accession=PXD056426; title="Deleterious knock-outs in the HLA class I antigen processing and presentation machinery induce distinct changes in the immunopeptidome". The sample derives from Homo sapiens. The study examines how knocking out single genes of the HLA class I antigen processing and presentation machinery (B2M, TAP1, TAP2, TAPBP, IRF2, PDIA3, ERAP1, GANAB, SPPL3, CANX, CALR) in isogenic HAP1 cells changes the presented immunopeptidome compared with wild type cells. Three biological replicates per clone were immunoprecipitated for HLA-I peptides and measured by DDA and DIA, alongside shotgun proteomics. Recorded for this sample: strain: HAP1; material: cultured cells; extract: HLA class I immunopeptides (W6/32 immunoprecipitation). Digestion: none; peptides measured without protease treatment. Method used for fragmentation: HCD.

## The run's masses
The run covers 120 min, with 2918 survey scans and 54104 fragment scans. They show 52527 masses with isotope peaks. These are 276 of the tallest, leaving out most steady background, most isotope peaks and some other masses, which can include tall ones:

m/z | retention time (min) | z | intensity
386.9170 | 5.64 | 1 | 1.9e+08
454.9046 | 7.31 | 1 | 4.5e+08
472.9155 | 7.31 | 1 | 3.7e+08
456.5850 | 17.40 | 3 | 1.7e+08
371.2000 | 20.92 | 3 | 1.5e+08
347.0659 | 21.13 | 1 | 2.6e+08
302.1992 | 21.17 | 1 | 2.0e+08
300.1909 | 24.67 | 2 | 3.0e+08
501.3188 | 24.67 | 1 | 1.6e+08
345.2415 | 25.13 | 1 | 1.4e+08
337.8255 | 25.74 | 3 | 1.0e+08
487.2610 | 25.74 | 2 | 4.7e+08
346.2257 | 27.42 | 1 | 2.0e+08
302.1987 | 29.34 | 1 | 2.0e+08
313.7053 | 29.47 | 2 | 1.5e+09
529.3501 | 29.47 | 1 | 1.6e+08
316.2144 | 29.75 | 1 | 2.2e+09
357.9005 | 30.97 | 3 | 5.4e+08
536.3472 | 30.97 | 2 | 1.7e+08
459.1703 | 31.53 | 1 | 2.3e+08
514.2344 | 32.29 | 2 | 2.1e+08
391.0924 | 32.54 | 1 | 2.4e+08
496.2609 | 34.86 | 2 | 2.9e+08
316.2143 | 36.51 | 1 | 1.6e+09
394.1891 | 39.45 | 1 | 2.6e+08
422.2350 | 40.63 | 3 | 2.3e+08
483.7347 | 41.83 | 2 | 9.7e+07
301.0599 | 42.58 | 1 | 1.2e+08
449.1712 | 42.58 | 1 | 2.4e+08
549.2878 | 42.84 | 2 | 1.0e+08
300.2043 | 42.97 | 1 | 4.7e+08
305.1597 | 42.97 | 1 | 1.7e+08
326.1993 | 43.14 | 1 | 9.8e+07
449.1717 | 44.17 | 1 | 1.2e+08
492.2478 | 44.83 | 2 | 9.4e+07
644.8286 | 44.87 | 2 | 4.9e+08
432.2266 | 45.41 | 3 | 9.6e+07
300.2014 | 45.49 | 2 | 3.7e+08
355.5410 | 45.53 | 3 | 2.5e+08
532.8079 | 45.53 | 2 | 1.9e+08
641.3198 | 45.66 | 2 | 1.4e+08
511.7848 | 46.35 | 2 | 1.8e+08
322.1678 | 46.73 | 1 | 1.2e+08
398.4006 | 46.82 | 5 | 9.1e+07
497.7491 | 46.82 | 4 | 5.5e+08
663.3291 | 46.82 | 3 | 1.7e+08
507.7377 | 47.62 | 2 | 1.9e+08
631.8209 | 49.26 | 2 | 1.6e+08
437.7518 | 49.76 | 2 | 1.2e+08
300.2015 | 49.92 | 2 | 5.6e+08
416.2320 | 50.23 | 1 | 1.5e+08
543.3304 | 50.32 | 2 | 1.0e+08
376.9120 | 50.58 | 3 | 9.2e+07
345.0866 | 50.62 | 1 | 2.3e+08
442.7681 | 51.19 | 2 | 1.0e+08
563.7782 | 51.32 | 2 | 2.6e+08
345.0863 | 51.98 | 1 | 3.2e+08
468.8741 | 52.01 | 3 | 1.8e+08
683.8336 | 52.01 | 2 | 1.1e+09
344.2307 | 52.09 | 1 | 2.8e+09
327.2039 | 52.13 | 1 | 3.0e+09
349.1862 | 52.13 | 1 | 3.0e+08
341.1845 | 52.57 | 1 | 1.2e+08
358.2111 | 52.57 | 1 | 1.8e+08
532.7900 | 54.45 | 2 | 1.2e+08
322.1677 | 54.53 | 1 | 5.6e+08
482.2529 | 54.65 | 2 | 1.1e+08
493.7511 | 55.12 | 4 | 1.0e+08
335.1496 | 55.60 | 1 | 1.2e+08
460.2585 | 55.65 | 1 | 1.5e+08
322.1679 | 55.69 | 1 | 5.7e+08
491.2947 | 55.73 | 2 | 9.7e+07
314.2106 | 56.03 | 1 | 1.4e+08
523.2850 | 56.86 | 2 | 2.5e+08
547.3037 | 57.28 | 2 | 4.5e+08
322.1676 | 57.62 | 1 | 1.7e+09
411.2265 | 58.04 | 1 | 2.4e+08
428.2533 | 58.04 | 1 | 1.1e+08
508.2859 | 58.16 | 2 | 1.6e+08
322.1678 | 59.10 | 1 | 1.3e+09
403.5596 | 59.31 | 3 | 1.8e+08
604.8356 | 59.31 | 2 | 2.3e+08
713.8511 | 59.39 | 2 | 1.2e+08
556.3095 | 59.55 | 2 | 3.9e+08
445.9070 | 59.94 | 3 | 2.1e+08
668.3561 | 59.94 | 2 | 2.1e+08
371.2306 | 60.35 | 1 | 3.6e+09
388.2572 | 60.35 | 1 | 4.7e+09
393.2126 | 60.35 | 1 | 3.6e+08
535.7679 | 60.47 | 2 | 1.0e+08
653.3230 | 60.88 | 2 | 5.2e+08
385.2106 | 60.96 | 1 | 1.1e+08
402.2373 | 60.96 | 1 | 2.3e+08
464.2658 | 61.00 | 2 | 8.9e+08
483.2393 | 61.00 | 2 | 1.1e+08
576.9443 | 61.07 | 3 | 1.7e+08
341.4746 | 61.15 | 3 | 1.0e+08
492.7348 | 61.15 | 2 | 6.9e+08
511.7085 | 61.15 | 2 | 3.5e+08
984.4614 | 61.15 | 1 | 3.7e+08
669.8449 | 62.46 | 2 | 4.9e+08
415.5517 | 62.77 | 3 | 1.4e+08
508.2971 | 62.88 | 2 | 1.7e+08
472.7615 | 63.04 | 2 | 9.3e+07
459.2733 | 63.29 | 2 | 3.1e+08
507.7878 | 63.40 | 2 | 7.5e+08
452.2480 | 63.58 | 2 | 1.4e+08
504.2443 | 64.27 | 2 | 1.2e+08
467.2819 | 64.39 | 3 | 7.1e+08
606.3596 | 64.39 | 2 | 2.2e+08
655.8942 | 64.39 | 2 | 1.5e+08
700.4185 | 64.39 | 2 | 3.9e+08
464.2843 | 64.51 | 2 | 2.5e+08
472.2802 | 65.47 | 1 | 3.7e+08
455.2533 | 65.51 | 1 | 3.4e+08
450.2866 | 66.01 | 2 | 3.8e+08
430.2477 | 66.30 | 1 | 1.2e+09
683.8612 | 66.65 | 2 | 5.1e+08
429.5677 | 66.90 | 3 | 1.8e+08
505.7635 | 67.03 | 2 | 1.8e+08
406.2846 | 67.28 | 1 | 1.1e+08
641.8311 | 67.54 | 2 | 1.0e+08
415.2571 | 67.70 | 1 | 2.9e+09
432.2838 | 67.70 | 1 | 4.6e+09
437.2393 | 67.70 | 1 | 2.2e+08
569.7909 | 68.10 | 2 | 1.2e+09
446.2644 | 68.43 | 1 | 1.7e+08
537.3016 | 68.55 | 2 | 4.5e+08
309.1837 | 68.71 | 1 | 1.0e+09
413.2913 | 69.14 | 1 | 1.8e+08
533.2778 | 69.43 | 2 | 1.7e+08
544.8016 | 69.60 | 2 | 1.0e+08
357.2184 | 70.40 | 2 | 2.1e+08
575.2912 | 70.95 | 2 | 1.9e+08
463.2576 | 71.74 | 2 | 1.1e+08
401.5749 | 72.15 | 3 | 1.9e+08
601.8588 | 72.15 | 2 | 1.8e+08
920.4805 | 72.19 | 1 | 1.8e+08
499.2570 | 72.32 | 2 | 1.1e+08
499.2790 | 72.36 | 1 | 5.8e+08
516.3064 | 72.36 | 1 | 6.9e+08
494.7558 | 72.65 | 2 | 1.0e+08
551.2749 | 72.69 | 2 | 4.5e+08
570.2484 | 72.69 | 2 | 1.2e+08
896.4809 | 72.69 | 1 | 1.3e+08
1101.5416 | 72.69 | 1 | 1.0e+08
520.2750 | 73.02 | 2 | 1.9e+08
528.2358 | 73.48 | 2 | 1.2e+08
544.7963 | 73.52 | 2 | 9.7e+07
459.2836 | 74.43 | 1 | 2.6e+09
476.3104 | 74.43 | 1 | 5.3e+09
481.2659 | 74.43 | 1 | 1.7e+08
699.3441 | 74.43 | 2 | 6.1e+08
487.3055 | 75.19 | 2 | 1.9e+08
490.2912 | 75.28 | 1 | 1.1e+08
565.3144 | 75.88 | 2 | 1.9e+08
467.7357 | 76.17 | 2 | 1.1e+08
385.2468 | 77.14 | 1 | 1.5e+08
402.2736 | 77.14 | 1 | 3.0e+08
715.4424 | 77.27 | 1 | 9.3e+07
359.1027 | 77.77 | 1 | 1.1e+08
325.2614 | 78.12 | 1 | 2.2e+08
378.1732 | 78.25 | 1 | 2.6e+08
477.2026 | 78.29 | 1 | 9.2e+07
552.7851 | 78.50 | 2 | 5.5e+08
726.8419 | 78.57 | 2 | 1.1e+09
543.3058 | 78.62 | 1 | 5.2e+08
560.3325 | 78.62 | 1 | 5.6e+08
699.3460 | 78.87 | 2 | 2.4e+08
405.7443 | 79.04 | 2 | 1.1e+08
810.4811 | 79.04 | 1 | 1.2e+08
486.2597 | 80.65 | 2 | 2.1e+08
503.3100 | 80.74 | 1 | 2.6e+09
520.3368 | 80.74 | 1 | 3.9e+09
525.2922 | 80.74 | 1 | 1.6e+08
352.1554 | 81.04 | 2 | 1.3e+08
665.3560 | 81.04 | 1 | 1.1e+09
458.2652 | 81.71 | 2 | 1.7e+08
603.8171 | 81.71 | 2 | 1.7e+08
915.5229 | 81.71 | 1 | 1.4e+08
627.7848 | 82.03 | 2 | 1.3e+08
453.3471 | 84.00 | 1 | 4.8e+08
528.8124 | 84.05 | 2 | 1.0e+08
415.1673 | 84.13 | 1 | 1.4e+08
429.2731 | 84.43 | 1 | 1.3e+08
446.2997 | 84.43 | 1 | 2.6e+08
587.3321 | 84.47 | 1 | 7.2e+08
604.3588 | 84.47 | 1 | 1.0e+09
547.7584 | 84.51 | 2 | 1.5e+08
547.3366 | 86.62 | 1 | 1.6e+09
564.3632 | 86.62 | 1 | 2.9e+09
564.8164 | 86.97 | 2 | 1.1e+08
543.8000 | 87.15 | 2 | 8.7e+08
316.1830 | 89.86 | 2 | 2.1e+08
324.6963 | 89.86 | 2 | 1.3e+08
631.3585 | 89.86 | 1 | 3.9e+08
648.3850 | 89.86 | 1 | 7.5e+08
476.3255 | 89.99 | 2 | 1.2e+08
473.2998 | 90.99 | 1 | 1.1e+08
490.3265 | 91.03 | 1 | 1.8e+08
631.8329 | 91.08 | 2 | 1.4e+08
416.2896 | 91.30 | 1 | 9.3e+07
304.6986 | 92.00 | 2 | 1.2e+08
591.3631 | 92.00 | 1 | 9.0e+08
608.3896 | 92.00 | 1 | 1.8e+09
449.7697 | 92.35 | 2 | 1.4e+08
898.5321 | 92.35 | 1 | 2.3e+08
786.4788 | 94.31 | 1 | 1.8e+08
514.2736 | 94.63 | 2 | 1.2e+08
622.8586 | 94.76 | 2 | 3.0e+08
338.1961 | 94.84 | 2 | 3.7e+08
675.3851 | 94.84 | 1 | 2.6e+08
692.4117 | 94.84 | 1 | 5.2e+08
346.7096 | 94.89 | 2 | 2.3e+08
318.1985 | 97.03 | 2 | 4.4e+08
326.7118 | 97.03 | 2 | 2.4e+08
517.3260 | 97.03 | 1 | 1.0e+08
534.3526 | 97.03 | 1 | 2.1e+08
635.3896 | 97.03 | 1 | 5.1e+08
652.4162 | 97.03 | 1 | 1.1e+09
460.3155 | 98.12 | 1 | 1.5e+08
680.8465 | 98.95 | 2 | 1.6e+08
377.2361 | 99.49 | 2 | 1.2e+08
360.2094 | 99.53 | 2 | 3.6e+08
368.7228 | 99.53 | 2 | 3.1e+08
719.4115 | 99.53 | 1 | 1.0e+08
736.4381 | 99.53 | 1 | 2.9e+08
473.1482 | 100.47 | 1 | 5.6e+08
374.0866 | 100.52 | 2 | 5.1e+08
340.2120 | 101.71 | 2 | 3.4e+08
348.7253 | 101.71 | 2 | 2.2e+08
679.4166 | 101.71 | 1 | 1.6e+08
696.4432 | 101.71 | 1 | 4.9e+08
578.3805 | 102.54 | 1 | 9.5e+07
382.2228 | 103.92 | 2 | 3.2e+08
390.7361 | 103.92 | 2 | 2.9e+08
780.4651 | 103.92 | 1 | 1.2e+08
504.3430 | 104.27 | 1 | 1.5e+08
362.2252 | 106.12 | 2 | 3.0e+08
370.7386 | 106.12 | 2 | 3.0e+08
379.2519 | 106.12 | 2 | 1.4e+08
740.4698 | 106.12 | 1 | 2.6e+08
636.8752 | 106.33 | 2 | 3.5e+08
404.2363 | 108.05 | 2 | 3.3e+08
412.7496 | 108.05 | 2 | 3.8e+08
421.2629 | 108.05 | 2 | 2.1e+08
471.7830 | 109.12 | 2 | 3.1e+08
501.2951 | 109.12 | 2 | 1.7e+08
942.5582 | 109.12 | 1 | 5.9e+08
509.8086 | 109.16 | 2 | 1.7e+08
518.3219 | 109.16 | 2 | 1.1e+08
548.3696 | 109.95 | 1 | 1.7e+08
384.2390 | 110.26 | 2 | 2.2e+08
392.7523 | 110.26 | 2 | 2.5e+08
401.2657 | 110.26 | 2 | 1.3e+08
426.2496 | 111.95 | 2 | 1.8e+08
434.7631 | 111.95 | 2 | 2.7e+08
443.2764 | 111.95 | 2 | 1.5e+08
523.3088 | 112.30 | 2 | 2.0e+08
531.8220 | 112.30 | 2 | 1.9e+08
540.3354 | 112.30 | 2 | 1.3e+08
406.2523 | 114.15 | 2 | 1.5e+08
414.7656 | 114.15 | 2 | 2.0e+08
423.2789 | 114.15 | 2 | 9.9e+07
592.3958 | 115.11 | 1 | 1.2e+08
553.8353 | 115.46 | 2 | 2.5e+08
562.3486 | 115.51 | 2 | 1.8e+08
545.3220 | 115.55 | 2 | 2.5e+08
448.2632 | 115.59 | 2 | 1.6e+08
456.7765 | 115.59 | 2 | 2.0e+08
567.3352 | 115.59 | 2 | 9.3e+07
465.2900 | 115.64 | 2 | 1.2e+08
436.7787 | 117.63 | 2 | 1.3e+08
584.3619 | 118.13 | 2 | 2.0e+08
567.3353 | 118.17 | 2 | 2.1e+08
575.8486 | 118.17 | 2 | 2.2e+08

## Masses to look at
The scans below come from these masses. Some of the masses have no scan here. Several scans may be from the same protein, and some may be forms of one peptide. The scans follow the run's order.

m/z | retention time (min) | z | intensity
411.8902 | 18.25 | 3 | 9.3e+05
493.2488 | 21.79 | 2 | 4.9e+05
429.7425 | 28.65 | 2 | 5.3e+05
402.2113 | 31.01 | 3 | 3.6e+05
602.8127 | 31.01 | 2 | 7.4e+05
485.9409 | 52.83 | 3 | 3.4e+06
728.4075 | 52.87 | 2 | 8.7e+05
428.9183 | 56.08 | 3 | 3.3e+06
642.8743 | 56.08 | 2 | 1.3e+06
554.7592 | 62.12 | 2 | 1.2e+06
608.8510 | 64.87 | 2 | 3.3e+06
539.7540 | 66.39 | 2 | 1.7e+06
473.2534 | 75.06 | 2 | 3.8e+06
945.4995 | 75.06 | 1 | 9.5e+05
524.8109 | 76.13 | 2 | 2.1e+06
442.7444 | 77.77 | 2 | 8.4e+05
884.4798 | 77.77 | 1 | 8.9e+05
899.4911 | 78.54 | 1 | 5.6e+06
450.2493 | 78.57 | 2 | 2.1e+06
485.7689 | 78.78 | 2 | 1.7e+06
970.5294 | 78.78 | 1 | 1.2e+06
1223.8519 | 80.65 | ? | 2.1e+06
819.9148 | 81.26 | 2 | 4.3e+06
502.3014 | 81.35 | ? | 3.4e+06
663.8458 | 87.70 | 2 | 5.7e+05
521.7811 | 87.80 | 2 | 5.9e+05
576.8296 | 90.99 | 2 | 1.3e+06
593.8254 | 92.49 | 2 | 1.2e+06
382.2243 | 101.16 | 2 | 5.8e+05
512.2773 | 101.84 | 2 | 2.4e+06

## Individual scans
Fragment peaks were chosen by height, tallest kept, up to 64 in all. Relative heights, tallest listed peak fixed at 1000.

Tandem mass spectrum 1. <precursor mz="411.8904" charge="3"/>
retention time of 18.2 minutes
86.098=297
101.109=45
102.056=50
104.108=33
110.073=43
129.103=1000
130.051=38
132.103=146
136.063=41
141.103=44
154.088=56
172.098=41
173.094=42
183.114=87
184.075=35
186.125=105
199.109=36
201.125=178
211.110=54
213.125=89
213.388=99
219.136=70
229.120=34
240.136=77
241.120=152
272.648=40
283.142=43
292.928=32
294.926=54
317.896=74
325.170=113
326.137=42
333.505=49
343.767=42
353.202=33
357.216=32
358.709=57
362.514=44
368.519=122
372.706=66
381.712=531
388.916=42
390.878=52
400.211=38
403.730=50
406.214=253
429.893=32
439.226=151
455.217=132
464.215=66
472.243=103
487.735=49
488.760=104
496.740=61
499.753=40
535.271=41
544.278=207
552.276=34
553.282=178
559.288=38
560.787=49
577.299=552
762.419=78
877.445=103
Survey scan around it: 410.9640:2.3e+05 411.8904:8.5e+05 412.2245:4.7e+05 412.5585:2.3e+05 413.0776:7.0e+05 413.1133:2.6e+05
Peak assignments:
132.103	y1 +L
219.136	y2 +S
577.299	y5 +SRD
353.202	y6++ +K
762.419	y7 +G
381.712	y7++
877.445	y8 +D
439.226	y8++
488.760	y9++ +V
553.282	y10++ +E
357.216	b3 +KEV
472.243	b4 +D
201.125	y2-H2O
559.288	y5-H2O
544.278	y10-H2O++
240.136	b2-H2O
241.120	b2-NH3
455.217	b4-NH3
499.753	b9-NH3++
101.109	a1
406.214	prec-NH3+++
186.125	int. GK
211.110	int. EV-H2O
229.120	int. EV
86.098	immonium L/I
102.056	immonium E
Peptide call: KEVDGKSRDSL - 99%
Source protein: Nuclear RNA export factor 1 (NXF1, Q9UBU9)

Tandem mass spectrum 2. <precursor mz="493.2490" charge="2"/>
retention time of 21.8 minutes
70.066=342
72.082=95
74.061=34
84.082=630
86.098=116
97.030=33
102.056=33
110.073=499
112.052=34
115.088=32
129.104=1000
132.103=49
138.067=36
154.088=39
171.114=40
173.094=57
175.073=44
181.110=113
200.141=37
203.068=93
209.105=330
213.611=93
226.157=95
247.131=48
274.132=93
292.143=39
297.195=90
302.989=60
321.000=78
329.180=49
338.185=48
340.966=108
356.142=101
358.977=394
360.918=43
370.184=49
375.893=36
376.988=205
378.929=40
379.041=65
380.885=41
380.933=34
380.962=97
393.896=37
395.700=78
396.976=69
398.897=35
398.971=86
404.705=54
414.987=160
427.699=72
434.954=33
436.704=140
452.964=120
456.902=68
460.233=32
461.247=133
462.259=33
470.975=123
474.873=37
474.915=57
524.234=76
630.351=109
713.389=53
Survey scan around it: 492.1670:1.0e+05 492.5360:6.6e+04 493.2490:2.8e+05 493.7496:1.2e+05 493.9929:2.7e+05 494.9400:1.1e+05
Peak assignments:
132.103	y1 +L
247.131	y2 +D
462.259	y4 +KS
630.351	y6 +PA
209.105	b2 +HA
356.142	b3 +M[Oxidation]
524.234	b5 +PA
370.184	b7++ +KS
427.699	b8++ +D
713.389	y7-CH4SO
292.143	b3-CH4SO
460.233	b5-CH4SO
181.110	a2
461.247	prec-CH4SO++
297.195	int. PAK
70.066	immonium P
84.082	immonium K-NH3
86.098	immonium L/I
110.073	immonium H
Peptide call: HAM[Oxidation]PAKSDL - 99%
Source protein: Adhesion G-protein coupled receptor V1 (ADGRV1, Q8WXG9)

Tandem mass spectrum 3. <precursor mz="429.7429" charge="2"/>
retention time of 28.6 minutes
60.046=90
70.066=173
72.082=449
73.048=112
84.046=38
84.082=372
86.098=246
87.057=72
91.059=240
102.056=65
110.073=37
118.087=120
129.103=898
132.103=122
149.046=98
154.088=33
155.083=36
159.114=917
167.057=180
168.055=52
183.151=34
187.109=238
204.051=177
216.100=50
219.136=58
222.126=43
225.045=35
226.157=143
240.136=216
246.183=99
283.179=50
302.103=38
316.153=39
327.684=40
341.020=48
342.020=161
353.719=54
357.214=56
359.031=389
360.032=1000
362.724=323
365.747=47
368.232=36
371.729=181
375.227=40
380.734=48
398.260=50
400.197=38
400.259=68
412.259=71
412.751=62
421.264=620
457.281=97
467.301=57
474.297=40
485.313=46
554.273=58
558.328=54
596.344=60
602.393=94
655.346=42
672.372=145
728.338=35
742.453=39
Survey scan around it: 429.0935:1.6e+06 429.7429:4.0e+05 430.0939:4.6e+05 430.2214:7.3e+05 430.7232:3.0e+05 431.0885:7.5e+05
Peak assignments:
118.087	y1 +V
400.259	y4 +PKG
457.281	y5 +G
558.328	y6 +T
672.372	y7 +N
187.109	b2 +SV
655.346	y7-NH3
327.684	y7-H2O++
60.046	a1
159.114	a2
283.179	int. GPK
70.066	immonium P
72.082	immonium V
84.082	immonium K-NH3
87.057	immonium N
Peptide call: SVNTGPKGV - 99%
Source protein: Phosducin-like protein (PDCL, Q13371)

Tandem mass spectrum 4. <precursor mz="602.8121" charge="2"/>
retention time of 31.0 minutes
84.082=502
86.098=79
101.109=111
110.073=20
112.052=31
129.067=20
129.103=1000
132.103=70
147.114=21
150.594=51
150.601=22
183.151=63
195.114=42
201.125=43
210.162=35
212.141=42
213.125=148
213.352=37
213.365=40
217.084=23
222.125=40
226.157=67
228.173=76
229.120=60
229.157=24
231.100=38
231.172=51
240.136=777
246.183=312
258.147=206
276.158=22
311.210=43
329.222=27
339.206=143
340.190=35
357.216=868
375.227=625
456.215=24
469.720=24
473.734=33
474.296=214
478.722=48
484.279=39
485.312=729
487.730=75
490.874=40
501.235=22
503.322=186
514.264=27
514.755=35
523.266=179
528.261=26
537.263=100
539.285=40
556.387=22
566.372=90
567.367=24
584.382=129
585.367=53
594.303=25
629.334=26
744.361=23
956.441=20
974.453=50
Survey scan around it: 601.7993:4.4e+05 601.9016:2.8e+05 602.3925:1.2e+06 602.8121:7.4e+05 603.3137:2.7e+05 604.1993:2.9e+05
Peak assignments:
132.103	y1 +L
231.172	y2 +V
258.147	b2 +KE
501.235	b4 +NE
629.334	b5 +K
744.361	b6 +D
974.453	b8 +TE
487.730	b8++
537.263	b9++ +V
240.136	b2-H2O
956.441	b8-H2O
478.722	b8-H2O++
528.261	b9-H2O++
101.109	a1
594.303	prec-NH3++
84.082	immonium K-NH3
86.098	immonium L/I
Peptide call: KENEKDTEVL - 99%
Source protein: Macoilin (MACO1, Q8N5G2)

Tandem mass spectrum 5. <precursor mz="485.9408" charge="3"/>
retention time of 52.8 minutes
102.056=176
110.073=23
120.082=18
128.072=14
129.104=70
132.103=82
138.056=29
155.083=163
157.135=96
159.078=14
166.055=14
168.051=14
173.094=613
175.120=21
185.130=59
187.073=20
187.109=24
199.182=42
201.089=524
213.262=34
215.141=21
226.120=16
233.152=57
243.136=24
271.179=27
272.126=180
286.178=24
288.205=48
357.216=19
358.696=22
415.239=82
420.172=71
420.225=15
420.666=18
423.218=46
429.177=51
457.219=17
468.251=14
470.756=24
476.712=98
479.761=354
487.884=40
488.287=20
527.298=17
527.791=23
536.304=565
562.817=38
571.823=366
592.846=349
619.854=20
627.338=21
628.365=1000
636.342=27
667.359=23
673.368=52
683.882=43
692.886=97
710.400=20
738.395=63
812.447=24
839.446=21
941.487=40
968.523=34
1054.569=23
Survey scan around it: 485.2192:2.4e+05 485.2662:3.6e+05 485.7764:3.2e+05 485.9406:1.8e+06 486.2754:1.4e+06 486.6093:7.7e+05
Peak assignments:
132.103	y1 +L
288.205	y2 +R
488.287	y4 +AE
673.368	y6 +GQ
415.239	y7++ +R
479.761	y8++ +E
536.304	y9++ +I
592.846	y10++ +L
628.365	y11++ +A
692.886	y12++ +E
201.089	b2 +AE
272.126	b3 +A
627.338	b6 +LIE
968.523	b9 +RGQ
271.179	y2-NH3
812.447	y7-NH3
941.487	y8-NH3
470.756	y8-H2O++
1054.569	y9-NH3
527.298	y9-H2O++
527.791	y9-NH3++
619.854	y11-NH3++
683.882	y12-H2O++
173.094	a2
157.135	int. AL-CO
185.130	int. AL
215.141	int. IE-CO
243.136	int. IE
102.056	immonium E
Peptide call: AEALIERGQAERL - 99%
Source protein: Vacuolar protein sorting-associated protein 52 homolog (VPS52, Q8N1B4)

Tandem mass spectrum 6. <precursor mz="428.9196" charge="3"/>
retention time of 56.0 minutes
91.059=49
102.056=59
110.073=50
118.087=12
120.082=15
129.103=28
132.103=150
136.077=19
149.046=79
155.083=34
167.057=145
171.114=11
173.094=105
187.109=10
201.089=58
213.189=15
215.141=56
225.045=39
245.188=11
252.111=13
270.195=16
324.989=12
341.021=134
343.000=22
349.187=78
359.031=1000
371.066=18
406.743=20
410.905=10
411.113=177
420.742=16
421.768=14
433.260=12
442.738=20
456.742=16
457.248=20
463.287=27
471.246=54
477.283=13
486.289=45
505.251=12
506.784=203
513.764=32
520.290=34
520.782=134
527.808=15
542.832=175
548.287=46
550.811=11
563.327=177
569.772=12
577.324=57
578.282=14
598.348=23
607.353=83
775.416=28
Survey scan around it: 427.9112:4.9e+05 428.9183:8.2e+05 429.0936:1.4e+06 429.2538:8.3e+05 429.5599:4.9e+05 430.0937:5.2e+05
Peak assignments:
132.103	y1 +L
245.188	y2 +I
421.768	y7++
486.289	y8++ +E
542.832	y9++ +I
607.353	y10++ +E
201.089	b2 +AE
442.738	b7++
471.246	b8++ +G
520.782	b9++ +V
577.324	b10++ +I
477.283	y8-H2O++
598.348	y10-H2O++
173.094	a2
102.056	immonium E
Peptide call: AEIERERGVIL - 99%
Source protein: Mitochondrial-processing peptidase subunit beta (PMPCB, O75439)

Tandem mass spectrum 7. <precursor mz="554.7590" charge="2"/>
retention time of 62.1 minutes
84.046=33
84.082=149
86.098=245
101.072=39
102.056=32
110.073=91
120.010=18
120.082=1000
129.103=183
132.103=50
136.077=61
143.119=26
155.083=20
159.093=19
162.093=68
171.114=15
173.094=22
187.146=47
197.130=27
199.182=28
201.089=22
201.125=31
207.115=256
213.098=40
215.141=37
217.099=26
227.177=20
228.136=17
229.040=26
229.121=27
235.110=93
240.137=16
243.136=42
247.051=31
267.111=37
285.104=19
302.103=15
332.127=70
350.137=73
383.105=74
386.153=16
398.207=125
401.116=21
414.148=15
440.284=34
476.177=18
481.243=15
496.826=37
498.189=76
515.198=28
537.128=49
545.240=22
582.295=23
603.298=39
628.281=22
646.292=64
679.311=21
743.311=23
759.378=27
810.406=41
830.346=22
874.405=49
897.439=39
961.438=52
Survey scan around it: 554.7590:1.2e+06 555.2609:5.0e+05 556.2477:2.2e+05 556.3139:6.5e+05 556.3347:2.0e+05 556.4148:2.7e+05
Peak assignments:
132.103	y1 +L
398.207	y3 +HE
545.240	y4 +M[Oxidation]
646.292	y5 +T
759.378	y6 +L
874.405	y7 +D
961.438	y8 +S
235.110	b2 +FS
350.137	b3 +D
243.136	y2-H2O
481.243	y4-CH4SO
582.295	y5-CH4SO
628.281	y5-H2O
810.406	y7-CH4SO
897.439	y8-CH4SO
217.099	b2-H2O
332.127	b3-H2O
207.115	a2
187.146	int. LT-CO
197.130	int. LT-H2O
201.125	int. DL-CO
215.141	int. LT
229.121	int. DL
267.111	int. HE
285.104	int. M[Oxidation]H
386.153	int. TM[Oxidation]H
414.148	int. M[Oxidation]HE
515.198	int. TM[Oxidation]HE
84.046	immonium E-H2O
86.098	immonium L/I
102.056	immonium E
110.073	immonium H
120.082	immonium F
Peptide call: FSDLTM[Oxidation]HEL - 99%
Source protein: Transcription elongation factor SPT5 (SUPT5H, O00267)

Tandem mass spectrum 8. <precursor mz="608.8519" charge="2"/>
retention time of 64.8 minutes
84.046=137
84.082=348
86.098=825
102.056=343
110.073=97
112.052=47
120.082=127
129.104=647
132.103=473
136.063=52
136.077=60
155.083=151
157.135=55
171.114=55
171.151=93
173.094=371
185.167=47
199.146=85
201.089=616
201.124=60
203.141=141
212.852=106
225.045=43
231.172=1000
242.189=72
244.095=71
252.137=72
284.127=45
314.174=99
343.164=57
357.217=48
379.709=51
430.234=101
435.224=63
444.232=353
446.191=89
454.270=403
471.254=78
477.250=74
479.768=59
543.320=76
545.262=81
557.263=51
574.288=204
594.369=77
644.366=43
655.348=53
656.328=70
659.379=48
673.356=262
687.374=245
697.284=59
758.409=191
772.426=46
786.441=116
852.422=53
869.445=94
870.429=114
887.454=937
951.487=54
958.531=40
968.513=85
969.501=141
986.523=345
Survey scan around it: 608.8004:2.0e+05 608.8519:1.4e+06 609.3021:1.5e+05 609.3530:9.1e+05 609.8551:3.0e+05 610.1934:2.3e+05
Peak assignments:
132.103	y1 +L
231.172	y2 +V
201.089	b2 +AE
314.174	b3 +I
543.320	b5 +KT
644.366	b6 +T
758.409	b7 +N
379.709	b7++
887.454	b8 +E
444.232	b8++
986.523	b9 +V
869.445	b8-H2O
870.429	b8-NH3
435.224	b8-H2O++
968.513	b9-H2O
969.501	b9-NH3
173.094	a2
958.531	a9
171.151	int. VV-CO
199.146	int. VV
242.189	int. IK
244.095	int. NE
343.164	int. NEV
446.191	int. TTNE
84.046	immonium E-H2O
84.082	immonium K-NH3
86.098	immonium L/I
102.056	immonium E
Peptide call: AEIKTTNEVVL - 99%
Source protein: Echinoderm microtubule-associated protein-like 4 (EML4, Q9HC35)

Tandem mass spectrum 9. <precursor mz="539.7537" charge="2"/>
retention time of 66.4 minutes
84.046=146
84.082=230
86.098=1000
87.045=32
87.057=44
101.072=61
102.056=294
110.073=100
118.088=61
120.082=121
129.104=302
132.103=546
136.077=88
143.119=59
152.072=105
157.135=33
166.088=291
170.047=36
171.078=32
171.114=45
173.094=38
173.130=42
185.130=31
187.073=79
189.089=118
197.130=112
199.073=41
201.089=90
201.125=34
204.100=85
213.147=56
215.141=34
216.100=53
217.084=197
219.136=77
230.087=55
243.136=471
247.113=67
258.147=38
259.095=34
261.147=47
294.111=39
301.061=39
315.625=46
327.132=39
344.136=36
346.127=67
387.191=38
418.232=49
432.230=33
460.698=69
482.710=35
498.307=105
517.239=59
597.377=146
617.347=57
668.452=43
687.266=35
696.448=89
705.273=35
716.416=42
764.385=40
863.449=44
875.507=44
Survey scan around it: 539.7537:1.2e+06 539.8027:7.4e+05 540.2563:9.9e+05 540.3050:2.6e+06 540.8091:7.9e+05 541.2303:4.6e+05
Peak assignments:
132.103	y1 +L
261.147	y2 +E
217.084	b2 +SE
346.127	b3 +E
705.273	b7
243.136	y2-H2O
199.073	b2-H2O
687.266	b7-H2O
189.089	a2
258.147	int. SGL
387.191	int. SGLE
84.046	immonium E-H2O
86.098	immonium L/I
101.072	immonium Q
102.056	immonium E
Peptide call: SEESQSGLEL - 90%
Source protein: Adhesion G-protein coupled receptor V1 (ADGRV1, Q8WXG9)

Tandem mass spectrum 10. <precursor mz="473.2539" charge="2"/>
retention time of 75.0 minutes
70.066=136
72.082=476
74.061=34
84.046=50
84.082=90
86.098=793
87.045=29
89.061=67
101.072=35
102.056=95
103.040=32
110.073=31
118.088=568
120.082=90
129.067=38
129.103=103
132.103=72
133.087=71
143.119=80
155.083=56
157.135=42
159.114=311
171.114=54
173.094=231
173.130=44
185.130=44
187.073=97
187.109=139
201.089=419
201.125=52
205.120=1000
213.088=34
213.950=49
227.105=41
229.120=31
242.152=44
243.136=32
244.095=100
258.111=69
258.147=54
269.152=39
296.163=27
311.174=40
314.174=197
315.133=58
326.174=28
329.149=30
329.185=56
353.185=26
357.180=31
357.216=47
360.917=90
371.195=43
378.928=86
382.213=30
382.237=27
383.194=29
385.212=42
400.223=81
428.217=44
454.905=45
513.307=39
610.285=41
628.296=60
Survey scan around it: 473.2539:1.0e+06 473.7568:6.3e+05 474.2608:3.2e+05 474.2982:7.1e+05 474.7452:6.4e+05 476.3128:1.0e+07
Peak assignments:
118.088	y1 +V
205.120	y2 +S
201.089	b2 +AE
314.174	b3 +L
385.212	b4 +A
628.296	b7 +GEG
187.109	y2-H2O
357.216	y4-H2O
296.163	b3-H2O
610.285	b7-H2O
173.094	a2
101.072	int. AG-CO
129.067	int. AG
143.119	int. GI-CO
157.135	int. LA-CO
171.114	int. GI
173.130	int. IS-CO
185.130	int. LA
187.073	int. GE
201.125	int. IS
242.152	int. LAG
243.136	int. EL
244.095	int. GEG
258.111	int. AGE
258.147	int. GIS
315.133	int. AGEG
357.180	int. GEGI
371.195	int. ELAG
72.082	immonium V
84.046	immonium E-H2O
86.098	immonium L/I
102.056	immonium E
Peptide call: AELAGEGISV - 98%
Source protein: Phosducin-like protein (PDCL, Q13371)

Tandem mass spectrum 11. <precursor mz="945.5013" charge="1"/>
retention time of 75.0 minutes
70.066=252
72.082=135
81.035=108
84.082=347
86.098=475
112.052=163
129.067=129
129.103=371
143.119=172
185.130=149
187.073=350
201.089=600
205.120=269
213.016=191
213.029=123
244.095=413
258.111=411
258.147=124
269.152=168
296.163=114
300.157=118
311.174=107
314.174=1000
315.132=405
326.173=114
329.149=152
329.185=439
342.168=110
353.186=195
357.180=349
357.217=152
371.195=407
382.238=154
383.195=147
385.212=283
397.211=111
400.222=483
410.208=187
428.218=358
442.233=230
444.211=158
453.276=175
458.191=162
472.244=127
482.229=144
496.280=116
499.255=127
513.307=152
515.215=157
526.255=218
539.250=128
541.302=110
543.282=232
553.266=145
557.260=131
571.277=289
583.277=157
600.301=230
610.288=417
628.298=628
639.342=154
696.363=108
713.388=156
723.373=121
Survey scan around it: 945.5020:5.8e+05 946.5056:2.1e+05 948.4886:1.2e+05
The same neutral mass as scan 10, at another charge and at about the same time. Recurring here: that scan's b2, b3, b4, b7 and y2.
Peak assignments:
205.120	y2 +SV
201.089	b2 +AE
314.174	b3 +L
385.212	b4 +A
442.233	b5 +G
571.277	b6 +E
628.298	b7 +G
357.217	y4-H2O
543.282	y6-H2O
553.266	b6-H2O
610.288	b7-H2O
723.373	b8-H2O
600.301	a7
244.095	int. GEG
258.111	int. AGE
258.147	int. GIS
300.157	int. EGI
315.132	int. AGEG
357.180	int. GEGI
371.195	int. ELAG
72.082	immonium V
86.098	immonium L/I
Peptide call: AELAGEGISV - 99%
Source protein: Phosducin-like protein (PDCL, Q13371)

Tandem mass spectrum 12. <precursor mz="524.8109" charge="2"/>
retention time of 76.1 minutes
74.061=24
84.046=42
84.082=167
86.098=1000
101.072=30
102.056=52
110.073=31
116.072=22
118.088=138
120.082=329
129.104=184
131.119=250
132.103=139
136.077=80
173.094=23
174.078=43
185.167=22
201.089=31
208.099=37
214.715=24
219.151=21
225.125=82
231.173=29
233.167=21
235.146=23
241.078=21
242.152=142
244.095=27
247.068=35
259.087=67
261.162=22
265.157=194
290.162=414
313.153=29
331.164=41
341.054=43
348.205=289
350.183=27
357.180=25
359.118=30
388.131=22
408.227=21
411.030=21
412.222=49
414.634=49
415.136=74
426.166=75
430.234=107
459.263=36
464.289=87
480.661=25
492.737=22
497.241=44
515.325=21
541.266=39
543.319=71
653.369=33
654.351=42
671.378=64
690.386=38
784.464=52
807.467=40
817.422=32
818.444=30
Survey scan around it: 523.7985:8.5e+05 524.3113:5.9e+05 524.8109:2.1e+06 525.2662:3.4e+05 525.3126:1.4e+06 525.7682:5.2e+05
Peak assignments:
118.088	y1 +V
265.157	y2 +F
807.467	y7
242.152	b2 +LQ
357.180	b3 +D
671.378	b6 +SKV
784.464	b7 +I
459.263	y8-H2O++
225.125	b2-NH3
653.369	b6-H2O
654.351	b6-NH3
233.167	int. IF-CO
244.095	int. QD
261.162	int. IF
313.153	int. DSK-H2O
331.164	int. DSK
430.234	int. DSKV
84.046	immonium Q-NH3
84.082	immonium K-NH3
86.098	immonium L/I
101.072	immonium Q
120.082	immonium F
Peptide call: LQDSKVIFV - 99%
Source protein: Nuclear factor of activated T-cells, cytoplasmic 1 (NFATC1, O95644)

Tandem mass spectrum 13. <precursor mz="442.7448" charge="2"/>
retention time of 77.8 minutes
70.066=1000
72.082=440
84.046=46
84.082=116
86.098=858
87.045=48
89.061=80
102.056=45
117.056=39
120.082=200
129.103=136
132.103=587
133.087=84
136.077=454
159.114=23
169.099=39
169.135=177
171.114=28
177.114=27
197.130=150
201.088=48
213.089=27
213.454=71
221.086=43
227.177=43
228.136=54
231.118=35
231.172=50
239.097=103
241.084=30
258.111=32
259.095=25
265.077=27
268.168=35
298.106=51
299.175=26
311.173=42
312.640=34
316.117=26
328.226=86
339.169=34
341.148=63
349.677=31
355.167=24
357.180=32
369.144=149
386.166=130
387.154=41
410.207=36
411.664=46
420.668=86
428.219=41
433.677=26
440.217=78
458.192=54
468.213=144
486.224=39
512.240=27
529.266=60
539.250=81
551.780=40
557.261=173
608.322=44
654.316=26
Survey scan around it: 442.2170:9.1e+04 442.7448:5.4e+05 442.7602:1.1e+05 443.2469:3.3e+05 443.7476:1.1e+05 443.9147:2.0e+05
Peak assignments:
132.103	y1 +L
231.172	y2 +V
328.226	y3 +P
259.095	b2 +EE
316.117	b3 +G
387.154	b4 +A
486.224	b5 +V
557.261	b6 +A
654.316	b7 +P
241.084	b2-H2O
298.106	b3-H2O
369.144	b4-H2O
468.213	b5-H2O
539.250	b6-H2O
102.056	a1
529.266	a6
169.099	int. AP
169.135	int. PV-CO
171.114	int. AV
197.130	int. PV
228.136	int. GAV
258.111	int. EGA
268.168	int. VAP
299.175	int. GAVA
357.180	int. EGAV
70.066	immonium P
72.082	immonium V
84.046	immonium E-H2O
86.098	immonium L/I
Peptide call: EEGAVAPVL - 99%
Source protein: Rho family-interacting cell polarization regulator 1 (RIPOR1, Q6ZS17)

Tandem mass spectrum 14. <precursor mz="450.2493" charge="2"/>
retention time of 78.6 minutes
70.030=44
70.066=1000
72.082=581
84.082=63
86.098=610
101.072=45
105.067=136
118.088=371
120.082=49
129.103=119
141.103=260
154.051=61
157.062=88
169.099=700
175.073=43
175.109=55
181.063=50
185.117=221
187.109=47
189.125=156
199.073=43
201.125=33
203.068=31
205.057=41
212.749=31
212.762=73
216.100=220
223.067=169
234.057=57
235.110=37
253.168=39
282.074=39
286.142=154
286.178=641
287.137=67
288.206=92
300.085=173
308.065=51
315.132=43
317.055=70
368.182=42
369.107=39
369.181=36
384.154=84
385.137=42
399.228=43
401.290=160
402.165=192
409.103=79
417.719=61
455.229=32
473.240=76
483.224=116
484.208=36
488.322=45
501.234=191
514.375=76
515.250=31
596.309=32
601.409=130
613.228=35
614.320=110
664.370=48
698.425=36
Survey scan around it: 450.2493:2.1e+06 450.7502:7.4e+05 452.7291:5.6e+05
Peak assignments:
118.088	y1 +V
189.125	y2 +A
286.178	y3 +P
216.100	b2 +SQ
287.137	b3 +A
402.165	b4 +D
501.234	b5 +V
614.320	b6 +I
199.073	b2-NH3
384.154	b4-H2O
385.137	b4-NH3
483.224	b5-H2O
484.208	b5-NH3
596.309	b6-H2O
473.240	a5
141.103	int. PA-CO
169.099	int. PA
286.142	int. ADV
315.132	int. QAD
399.228	int. ADVI
70.066	immonium P
72.082	immonium V
86.098	immonium L/I
101.072	immonium Q
Peptide call: SQADVIPAV - 98%
Source protein: Molybdenum cofactor sulfurase (MOCOS, Q96EN8)

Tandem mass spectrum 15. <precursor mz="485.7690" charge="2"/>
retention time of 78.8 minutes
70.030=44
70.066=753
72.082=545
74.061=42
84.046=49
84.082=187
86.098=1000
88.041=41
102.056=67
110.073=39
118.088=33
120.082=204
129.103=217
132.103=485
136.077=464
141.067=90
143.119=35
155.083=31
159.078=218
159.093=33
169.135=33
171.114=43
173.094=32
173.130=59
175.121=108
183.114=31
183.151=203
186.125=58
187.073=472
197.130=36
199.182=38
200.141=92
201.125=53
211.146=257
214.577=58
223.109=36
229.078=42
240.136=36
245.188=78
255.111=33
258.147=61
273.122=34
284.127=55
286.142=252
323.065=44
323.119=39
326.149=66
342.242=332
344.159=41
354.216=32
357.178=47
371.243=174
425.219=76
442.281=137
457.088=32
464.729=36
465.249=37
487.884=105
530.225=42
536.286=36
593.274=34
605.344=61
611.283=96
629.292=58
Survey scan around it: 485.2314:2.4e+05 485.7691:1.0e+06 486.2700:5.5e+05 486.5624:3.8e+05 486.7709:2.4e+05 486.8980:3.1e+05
Peak assignments:
132.103	y1 +L
245.188	y2 +L
342.242	y3 +P
187.073	b2 +GE
286.142	b3 +V
357.178	b4 +A
629.292	b8
611.283	b8-H2O
159.078	a2
258.147	a3
143.119	int. VA-CO
171.114	int. VA
183.151	int. PL-CO
211.146	int. PL
273.122	int. GGGT
70.066	immonium P
72.082	immonium V
74.061	immonium T
84.046	immonium E-H2O
86.098	immonium L/I
102.056	immonium E
Peptide call: GEVAGGGTPLL - 99%
Source protein: Protein fem-1 homolog A (FEM1A, Q9BSK4)

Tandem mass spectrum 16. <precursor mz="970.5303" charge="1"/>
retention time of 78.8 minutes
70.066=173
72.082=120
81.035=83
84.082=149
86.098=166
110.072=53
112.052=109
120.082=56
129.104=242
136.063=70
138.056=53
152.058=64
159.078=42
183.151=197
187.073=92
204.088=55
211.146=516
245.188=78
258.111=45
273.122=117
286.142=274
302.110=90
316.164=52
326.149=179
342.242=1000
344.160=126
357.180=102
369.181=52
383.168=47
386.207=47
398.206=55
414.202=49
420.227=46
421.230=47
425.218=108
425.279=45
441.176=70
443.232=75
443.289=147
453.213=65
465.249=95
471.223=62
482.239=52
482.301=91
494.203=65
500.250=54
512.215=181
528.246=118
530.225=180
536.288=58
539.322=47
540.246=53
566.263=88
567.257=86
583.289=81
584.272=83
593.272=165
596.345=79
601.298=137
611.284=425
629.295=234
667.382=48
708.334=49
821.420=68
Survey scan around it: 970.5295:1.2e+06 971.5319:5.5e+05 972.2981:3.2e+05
The same neutral mass as scan 15, at another charge and at about the same time. Recurring here: scan 15's b2, b3, b4, b8, y2 and y3.
Peak assignments:
245.188	y2 +LL
342.242	y3 +P
443.289	y4 +T
187.073	b2 +GE
286.142	b3 +V
357.180	b4 +A
414.202	b5 +G
471.223	b6 +G
528.246	b7 +G
629.295	b8 +T
425.279	y4-H2O
482.301	y5-H2O
539.322	y6-H2O
596.345	y7-H2O
667.382	y8-H2O
453.213	b6-H2O
611.284	b8-H2O
708.334	b9-H2O
821.420	b10-H2O
159.078	a2
386.207	a5
443.232	a6
500.250	a7
601.298	a8
183.151	int. PL-CO
211.146	int. PL
273.122	int. GGGT
70.066	immonium P
72.082	immonium V
86.098	immonium L/I
Peptide call: GEVAGGGTPLL - 99%
Source protein: Protein fem-1 homolog A (FEM1A, Q9BSK4)

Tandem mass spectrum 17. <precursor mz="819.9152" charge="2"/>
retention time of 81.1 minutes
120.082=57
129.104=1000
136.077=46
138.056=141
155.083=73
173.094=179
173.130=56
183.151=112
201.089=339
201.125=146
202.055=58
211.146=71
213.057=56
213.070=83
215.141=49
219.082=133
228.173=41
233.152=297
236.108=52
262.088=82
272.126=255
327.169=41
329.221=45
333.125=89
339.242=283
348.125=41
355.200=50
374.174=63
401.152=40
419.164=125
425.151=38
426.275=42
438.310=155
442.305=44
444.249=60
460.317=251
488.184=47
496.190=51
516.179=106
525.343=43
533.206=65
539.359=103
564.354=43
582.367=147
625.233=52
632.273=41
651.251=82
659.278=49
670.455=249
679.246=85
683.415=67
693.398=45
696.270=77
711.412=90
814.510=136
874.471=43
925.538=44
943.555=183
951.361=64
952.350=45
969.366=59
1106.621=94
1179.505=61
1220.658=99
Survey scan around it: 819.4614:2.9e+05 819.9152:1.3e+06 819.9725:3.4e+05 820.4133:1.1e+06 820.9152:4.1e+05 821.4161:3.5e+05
Peak assignments:
233.152	y2 +TL
460.317	y4 +KV
670.455	y6 +PI
814.510	y8 +GS
943.555	y9 +E
1106.621	y10 +Y
1220.658	y11 +N
201.089	b2 +AE
272.126	b3 +A
419.164	b4 +M[Oxidation]
533.206	b5 +N
696.270	b6 +Y
969.366	b9 +EGS
1179.505	b11 +PI
215.141	y2-H2O
442.305	y4-H2O
925.538	y9-H2O
401.152	b4-H2O
516.179	b5-NH3
632.273	b6-CH4SO
679.246	b6-NH3
951.361	b9-H2O
952.350	b9-NH3
173.094	a2
173.130	int. VT-CO
183.151	int. PI-CO
201.125	int. VT
211.146	int. PI
219.082	int. AM[Oxidation]
228.173	int. KV
262.088	int. M[Oxidation]N
329.221	int. KVT
333.125	int. AM[Oxidation]N
339.242	int. PIK
348.125	int. EAM[Oxidation]
355.200	int. GSPI
425.151	int. M[Oxidation]NY
426.275	int. SPIK
438.310	int. PIKV
496.190	int. AM[Oxidation]NY
539.359	int. PIKVT
136.077	immonium Y
Peptide call: AEAM[Oxidation]NYEGSPIKVTL - 99%
Source protein: Nucleophosmin (NPM1, P06748)

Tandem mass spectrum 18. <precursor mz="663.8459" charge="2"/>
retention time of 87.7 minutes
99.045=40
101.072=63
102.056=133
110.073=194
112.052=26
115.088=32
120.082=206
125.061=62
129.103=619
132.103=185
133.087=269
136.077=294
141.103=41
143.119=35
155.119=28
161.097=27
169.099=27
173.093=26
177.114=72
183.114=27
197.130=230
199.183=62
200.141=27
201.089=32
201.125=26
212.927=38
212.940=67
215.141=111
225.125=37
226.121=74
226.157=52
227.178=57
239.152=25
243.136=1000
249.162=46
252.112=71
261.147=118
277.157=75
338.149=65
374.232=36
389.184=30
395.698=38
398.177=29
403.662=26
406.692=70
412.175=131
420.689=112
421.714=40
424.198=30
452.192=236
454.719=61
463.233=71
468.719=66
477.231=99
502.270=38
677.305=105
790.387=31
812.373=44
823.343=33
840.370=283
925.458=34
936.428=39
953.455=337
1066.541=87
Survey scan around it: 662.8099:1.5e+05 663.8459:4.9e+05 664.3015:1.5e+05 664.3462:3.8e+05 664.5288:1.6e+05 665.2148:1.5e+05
Peak assignments:
132.103	y1 +L
261.147	y2 +E
374.232	y3 +I
201.089	b2 +AE
338.149	b3 +H
452.192	b4 +N
677.305	b6 +PQ
840.370	b7 +Y
420.689	b7++
953.455	b8 +L
477.231	b8++
1066.541	b9 +I
243.136	y2-H2O
823.343	b7-NH3
412.175	b7-NH3++
936.428	b8-NH3
468.719	b8-NH3++
173.093	a2
424.198	a4
812.373	a7
925.458	a8
199.183	int. LI-CO
226.121	int. PQ
227.178	int. LI
249.162	int. YL-CO
252.112	int. HN
277.157	int. YL
389.184	int. PQY
502.270	int. PQYL
101.072	immonium Q
102.056	immonium E
110.073	immonium H
136.077	immonium Y
Peptide call: AEHNPQYLIEL - 99%
Source protein: Adenylate kinase 9 (AK9, Q5TCS8)

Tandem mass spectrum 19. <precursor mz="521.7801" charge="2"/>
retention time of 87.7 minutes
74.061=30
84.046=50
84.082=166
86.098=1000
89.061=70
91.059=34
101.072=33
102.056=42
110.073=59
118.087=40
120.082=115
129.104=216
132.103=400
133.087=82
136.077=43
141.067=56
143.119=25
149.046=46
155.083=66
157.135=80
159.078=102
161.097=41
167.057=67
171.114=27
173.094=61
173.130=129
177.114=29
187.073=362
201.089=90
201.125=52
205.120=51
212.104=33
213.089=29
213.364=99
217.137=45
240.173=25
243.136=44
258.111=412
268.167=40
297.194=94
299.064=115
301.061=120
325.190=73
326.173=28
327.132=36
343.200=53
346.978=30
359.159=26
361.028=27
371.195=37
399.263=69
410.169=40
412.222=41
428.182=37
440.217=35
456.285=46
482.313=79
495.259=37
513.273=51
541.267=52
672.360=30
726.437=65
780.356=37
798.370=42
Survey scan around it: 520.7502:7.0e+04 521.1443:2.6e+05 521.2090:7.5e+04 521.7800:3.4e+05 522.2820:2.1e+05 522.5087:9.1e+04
Peak assignments:
132.103	y1 +L
399.263	y4 +PGI
456.285	y5 +G
672.360	y7 +TD
187.073	b2 +GE
258.111	b3 +A
371.195	b4 +I
798.370	b9
780.356	b9-H2O
159.078	a2
343.200	a4
143.119	int. GI-CO
155.083	int. GP
171.114	int. GI
173.094	int. EA-CO
201.089	int. EA
212.104	int. GPG
268.167	int. PGI
325.190	int. GPGI
327.132	int. DGPG
74.061	immonium T
84.046	immonium E-H2O
86.098	immonium L/I
102.056	immonium E
Peptide call: GEAITDGPGIL - 99%
Source protein: Adhesion G-protein coupled receptor V1 (ADGRV1, Q8WXG9)

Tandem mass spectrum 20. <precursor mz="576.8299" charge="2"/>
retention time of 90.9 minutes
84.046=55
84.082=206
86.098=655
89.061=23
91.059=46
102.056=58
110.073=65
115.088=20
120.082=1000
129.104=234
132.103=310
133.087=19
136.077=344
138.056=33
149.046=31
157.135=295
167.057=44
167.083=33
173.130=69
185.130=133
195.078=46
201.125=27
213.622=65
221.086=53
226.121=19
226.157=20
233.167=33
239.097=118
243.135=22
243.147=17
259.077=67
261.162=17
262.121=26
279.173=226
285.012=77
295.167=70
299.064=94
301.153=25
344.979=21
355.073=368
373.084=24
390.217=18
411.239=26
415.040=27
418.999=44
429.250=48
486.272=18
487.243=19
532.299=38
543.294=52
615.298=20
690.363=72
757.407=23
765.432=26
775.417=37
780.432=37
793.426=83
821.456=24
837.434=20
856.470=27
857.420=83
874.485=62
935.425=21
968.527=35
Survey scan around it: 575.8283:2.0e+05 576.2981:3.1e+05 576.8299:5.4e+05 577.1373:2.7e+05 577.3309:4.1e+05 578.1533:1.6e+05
Peak assignments:
132.103	y1 +L
279.173	y2 +F
821.456	y8
968.527	y9 +F
185.130	b2 +AL
775.417	b8
874.485	b9 +V
261.162	y2-H2O
757.407	b8-H2O
856.470	b9-H2O
157.135	a2
243.147	int. NK
262.121	int. FN
301.153	int. GGSV
390.217	int. FNK
84.082	immonium K-NH3
86.098	immonium L/I
120.082	immonium F
Peptide call: ALFNKGGSVFL - 99%
Source protein: Adhesion G-protein coupled receptor V1 (ADGRV1, Q8WXG9)

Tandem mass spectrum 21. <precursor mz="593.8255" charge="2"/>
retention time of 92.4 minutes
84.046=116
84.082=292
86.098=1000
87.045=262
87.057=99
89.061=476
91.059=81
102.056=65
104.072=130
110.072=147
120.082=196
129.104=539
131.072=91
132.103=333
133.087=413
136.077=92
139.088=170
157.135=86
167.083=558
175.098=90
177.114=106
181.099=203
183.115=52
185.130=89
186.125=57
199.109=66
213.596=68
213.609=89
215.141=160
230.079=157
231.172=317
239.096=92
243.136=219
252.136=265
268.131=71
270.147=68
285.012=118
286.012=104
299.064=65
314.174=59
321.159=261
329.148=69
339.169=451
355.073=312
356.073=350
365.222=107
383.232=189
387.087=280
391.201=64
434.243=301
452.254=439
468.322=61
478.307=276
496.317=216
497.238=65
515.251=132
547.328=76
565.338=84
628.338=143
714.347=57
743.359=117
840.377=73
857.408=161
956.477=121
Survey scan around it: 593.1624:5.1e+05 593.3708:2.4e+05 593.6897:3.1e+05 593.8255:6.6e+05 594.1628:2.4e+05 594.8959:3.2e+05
Peak assignments:
132.103	y1 +L
231.172	y2 +V
243.136	b2 +IE
314.174	b3 +A
515.251	b5 +SN
628.338	b6 +I
743.359	b7 +D
857.408	b8 +N
956.477	b9 +V
497.238	b5-H2O
840.377	b8-NH3
215.141	a2
329.148	int. DNV
84.046	immonium E-H2O
86.098	immonium L/I
87.057	immonium N
102.056	immonium E
Peptide call: IEASNIDNVVL - 99%
Source protein: Transcription elongation factor SPT5 (SUPT5H, O00267)

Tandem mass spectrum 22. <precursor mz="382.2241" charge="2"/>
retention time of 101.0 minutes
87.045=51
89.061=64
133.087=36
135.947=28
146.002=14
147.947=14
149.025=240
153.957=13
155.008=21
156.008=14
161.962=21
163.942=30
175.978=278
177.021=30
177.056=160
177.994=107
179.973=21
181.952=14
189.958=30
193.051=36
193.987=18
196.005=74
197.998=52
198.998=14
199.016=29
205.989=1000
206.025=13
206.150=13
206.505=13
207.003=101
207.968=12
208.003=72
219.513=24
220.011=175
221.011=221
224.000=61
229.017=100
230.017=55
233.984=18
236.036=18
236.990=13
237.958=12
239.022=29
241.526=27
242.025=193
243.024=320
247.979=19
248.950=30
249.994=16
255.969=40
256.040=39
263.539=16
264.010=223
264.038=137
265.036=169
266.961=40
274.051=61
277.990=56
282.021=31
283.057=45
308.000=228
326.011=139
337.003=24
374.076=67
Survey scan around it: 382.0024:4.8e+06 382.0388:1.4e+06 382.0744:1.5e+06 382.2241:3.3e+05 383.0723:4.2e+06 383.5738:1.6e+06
Peak assignments: no assignments
Peptide call: unknown

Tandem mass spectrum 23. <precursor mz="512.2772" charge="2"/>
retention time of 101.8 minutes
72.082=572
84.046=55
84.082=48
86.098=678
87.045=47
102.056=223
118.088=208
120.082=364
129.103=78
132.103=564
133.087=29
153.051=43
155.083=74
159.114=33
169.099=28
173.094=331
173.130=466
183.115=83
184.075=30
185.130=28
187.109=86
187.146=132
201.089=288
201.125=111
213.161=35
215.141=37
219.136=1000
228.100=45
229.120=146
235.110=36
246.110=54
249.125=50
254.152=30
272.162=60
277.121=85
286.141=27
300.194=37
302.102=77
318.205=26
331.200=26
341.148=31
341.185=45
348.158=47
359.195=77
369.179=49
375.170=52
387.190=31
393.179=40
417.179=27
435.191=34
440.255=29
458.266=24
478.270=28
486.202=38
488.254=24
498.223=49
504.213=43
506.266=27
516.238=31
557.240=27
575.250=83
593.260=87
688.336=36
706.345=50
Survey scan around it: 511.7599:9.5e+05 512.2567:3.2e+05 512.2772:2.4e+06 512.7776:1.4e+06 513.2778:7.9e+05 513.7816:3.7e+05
Peak assignments:
132.103	y1 +I
219.136	y2 +S
318.205	y3 +V
201.089	b2 +AE
348.158	b3 +F
435.191	b4 +S
593.260	b6 +SA
706.345	b7 +L
201.125	y2-H2O
300.194	y3-H2O
417.179	b4-H2O
504.213	b5-H2O
575.250	b6-H2O
688.336	b7-H2O
173.094	a2
159.114	int. VS-CO
169.099	int. VS-H2O
185.130	int. AL
187.109	int. VS
213.161	int. LV
228.100	int. SSA-H2O
235.110	int. FS
246.110	int. SSA
249.125	int. EF-CO
254.152	int. SAL-H2O
272.162	int. SAL
277.121	int. EF
359.195	int. SSAL
393.179	int. FSSA
72.082	immonium V
84.046	immonium E-H2O
86.098	immonium L/I
102.056	immonium E
120.082	immonium F
Peptide call: AEFSSALVSI - 99%
Source protein: Vacuolar protein sorting-associated protein 52 homolog (VPS52, Q8N1B4)

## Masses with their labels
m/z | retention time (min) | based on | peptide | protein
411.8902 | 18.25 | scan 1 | KEVDGKSRDSL | NXF1
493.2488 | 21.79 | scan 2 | HAM[Oxidation]PAKSDL | ADGRV1
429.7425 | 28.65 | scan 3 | SVNTGPKGV | PDCL
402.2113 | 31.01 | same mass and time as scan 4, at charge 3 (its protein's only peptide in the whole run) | KENEKDTEVL | MACO1 (rests on one peptide)
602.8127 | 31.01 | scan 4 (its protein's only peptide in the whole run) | KENEKDTEVL | MACO1 (rests on one peptide)
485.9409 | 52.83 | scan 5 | AEALIERGQAERL | VPS52
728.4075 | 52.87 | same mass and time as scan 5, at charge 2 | AEALIERGQAERL | VPS52
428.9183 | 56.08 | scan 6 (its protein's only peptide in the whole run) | AEIERERGVIL | PMPCB (rests on one peptide)
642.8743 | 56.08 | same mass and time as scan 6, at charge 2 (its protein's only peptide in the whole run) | AEIERERGVIL | PMPCB (rests on one peptide)
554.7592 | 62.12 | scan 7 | FSDLTM[Oxidation]HEL | SUPT5H
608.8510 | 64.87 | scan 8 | AEIKTTNEVVL | EML4
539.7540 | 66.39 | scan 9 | SEESQSGLEL | ADGRV1
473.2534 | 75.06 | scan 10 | AELAGEGISV | PDCL
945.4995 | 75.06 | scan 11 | AELAGEGISV | PDCL
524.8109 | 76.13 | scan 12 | LQDSKVIFV | NFATC1
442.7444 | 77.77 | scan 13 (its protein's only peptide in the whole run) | EEGAVAPVL | RIPOR1 (rests on one peptide)
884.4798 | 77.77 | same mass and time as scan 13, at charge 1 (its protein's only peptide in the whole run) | EEGAVAPVL | RIPOR1 (rests on one peptide)
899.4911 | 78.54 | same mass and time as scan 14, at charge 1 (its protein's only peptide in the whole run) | SQADVIPAV | MOCOS (rests on one peptide)
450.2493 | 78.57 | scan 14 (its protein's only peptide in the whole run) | SQADVIPAV | MOCOS (rests on one peptide)
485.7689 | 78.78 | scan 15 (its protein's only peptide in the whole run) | GEVAGGGTPLL | FEM1A (rests on one peptide)
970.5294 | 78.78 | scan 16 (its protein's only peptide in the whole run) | GEVAGGGTPLL | FEM1A (rests on one peptide)
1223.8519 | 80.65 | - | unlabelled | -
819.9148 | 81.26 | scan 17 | AEAM[Oxidation]NYEGSPIKVTL | NPM1
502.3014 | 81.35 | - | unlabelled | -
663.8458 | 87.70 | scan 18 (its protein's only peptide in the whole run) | AEHNPQYLIEL | AK9 (rests on one peptide)
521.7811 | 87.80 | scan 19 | GEAITDGPGIL | ADGRV1
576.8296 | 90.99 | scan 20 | ALFNKGGSVFL | ADGRV1
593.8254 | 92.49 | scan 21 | IEASNIDNVVL | SUPT5H
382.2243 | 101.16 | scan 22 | unlabelled | -
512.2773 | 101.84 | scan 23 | AEFSSALVSI | VPS52

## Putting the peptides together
- Scans 2, 9, 19 and 20: 4 peptides of Adhesion G-protein coupled receptor V1 (ADGRV1, Q8WXG9). These scans cover residues 1454-1464, 1499-1507, 3411-3421 and 5371-5380 of its 6306 residues.
- Scans 3, 10 and 11: 2 peptides of Phosducin-like protein (PDCL, Q13371). These scans cover residues 46-62 of its 301 residues.
- Scans 5 and 23: 2 peptides of Vacuolar protein sorting-associated protein 52 homolog (VPS52, Q8N1B4). These scans cover residues 514-523 and 619-631 of its 723 residues.
- Scans 7 and 21: 2 peptides of Transcription elongation factor SPT5 (SUPT5H, O00267). These scans cover residues 105-115 and 503-511 of its 1087 residues.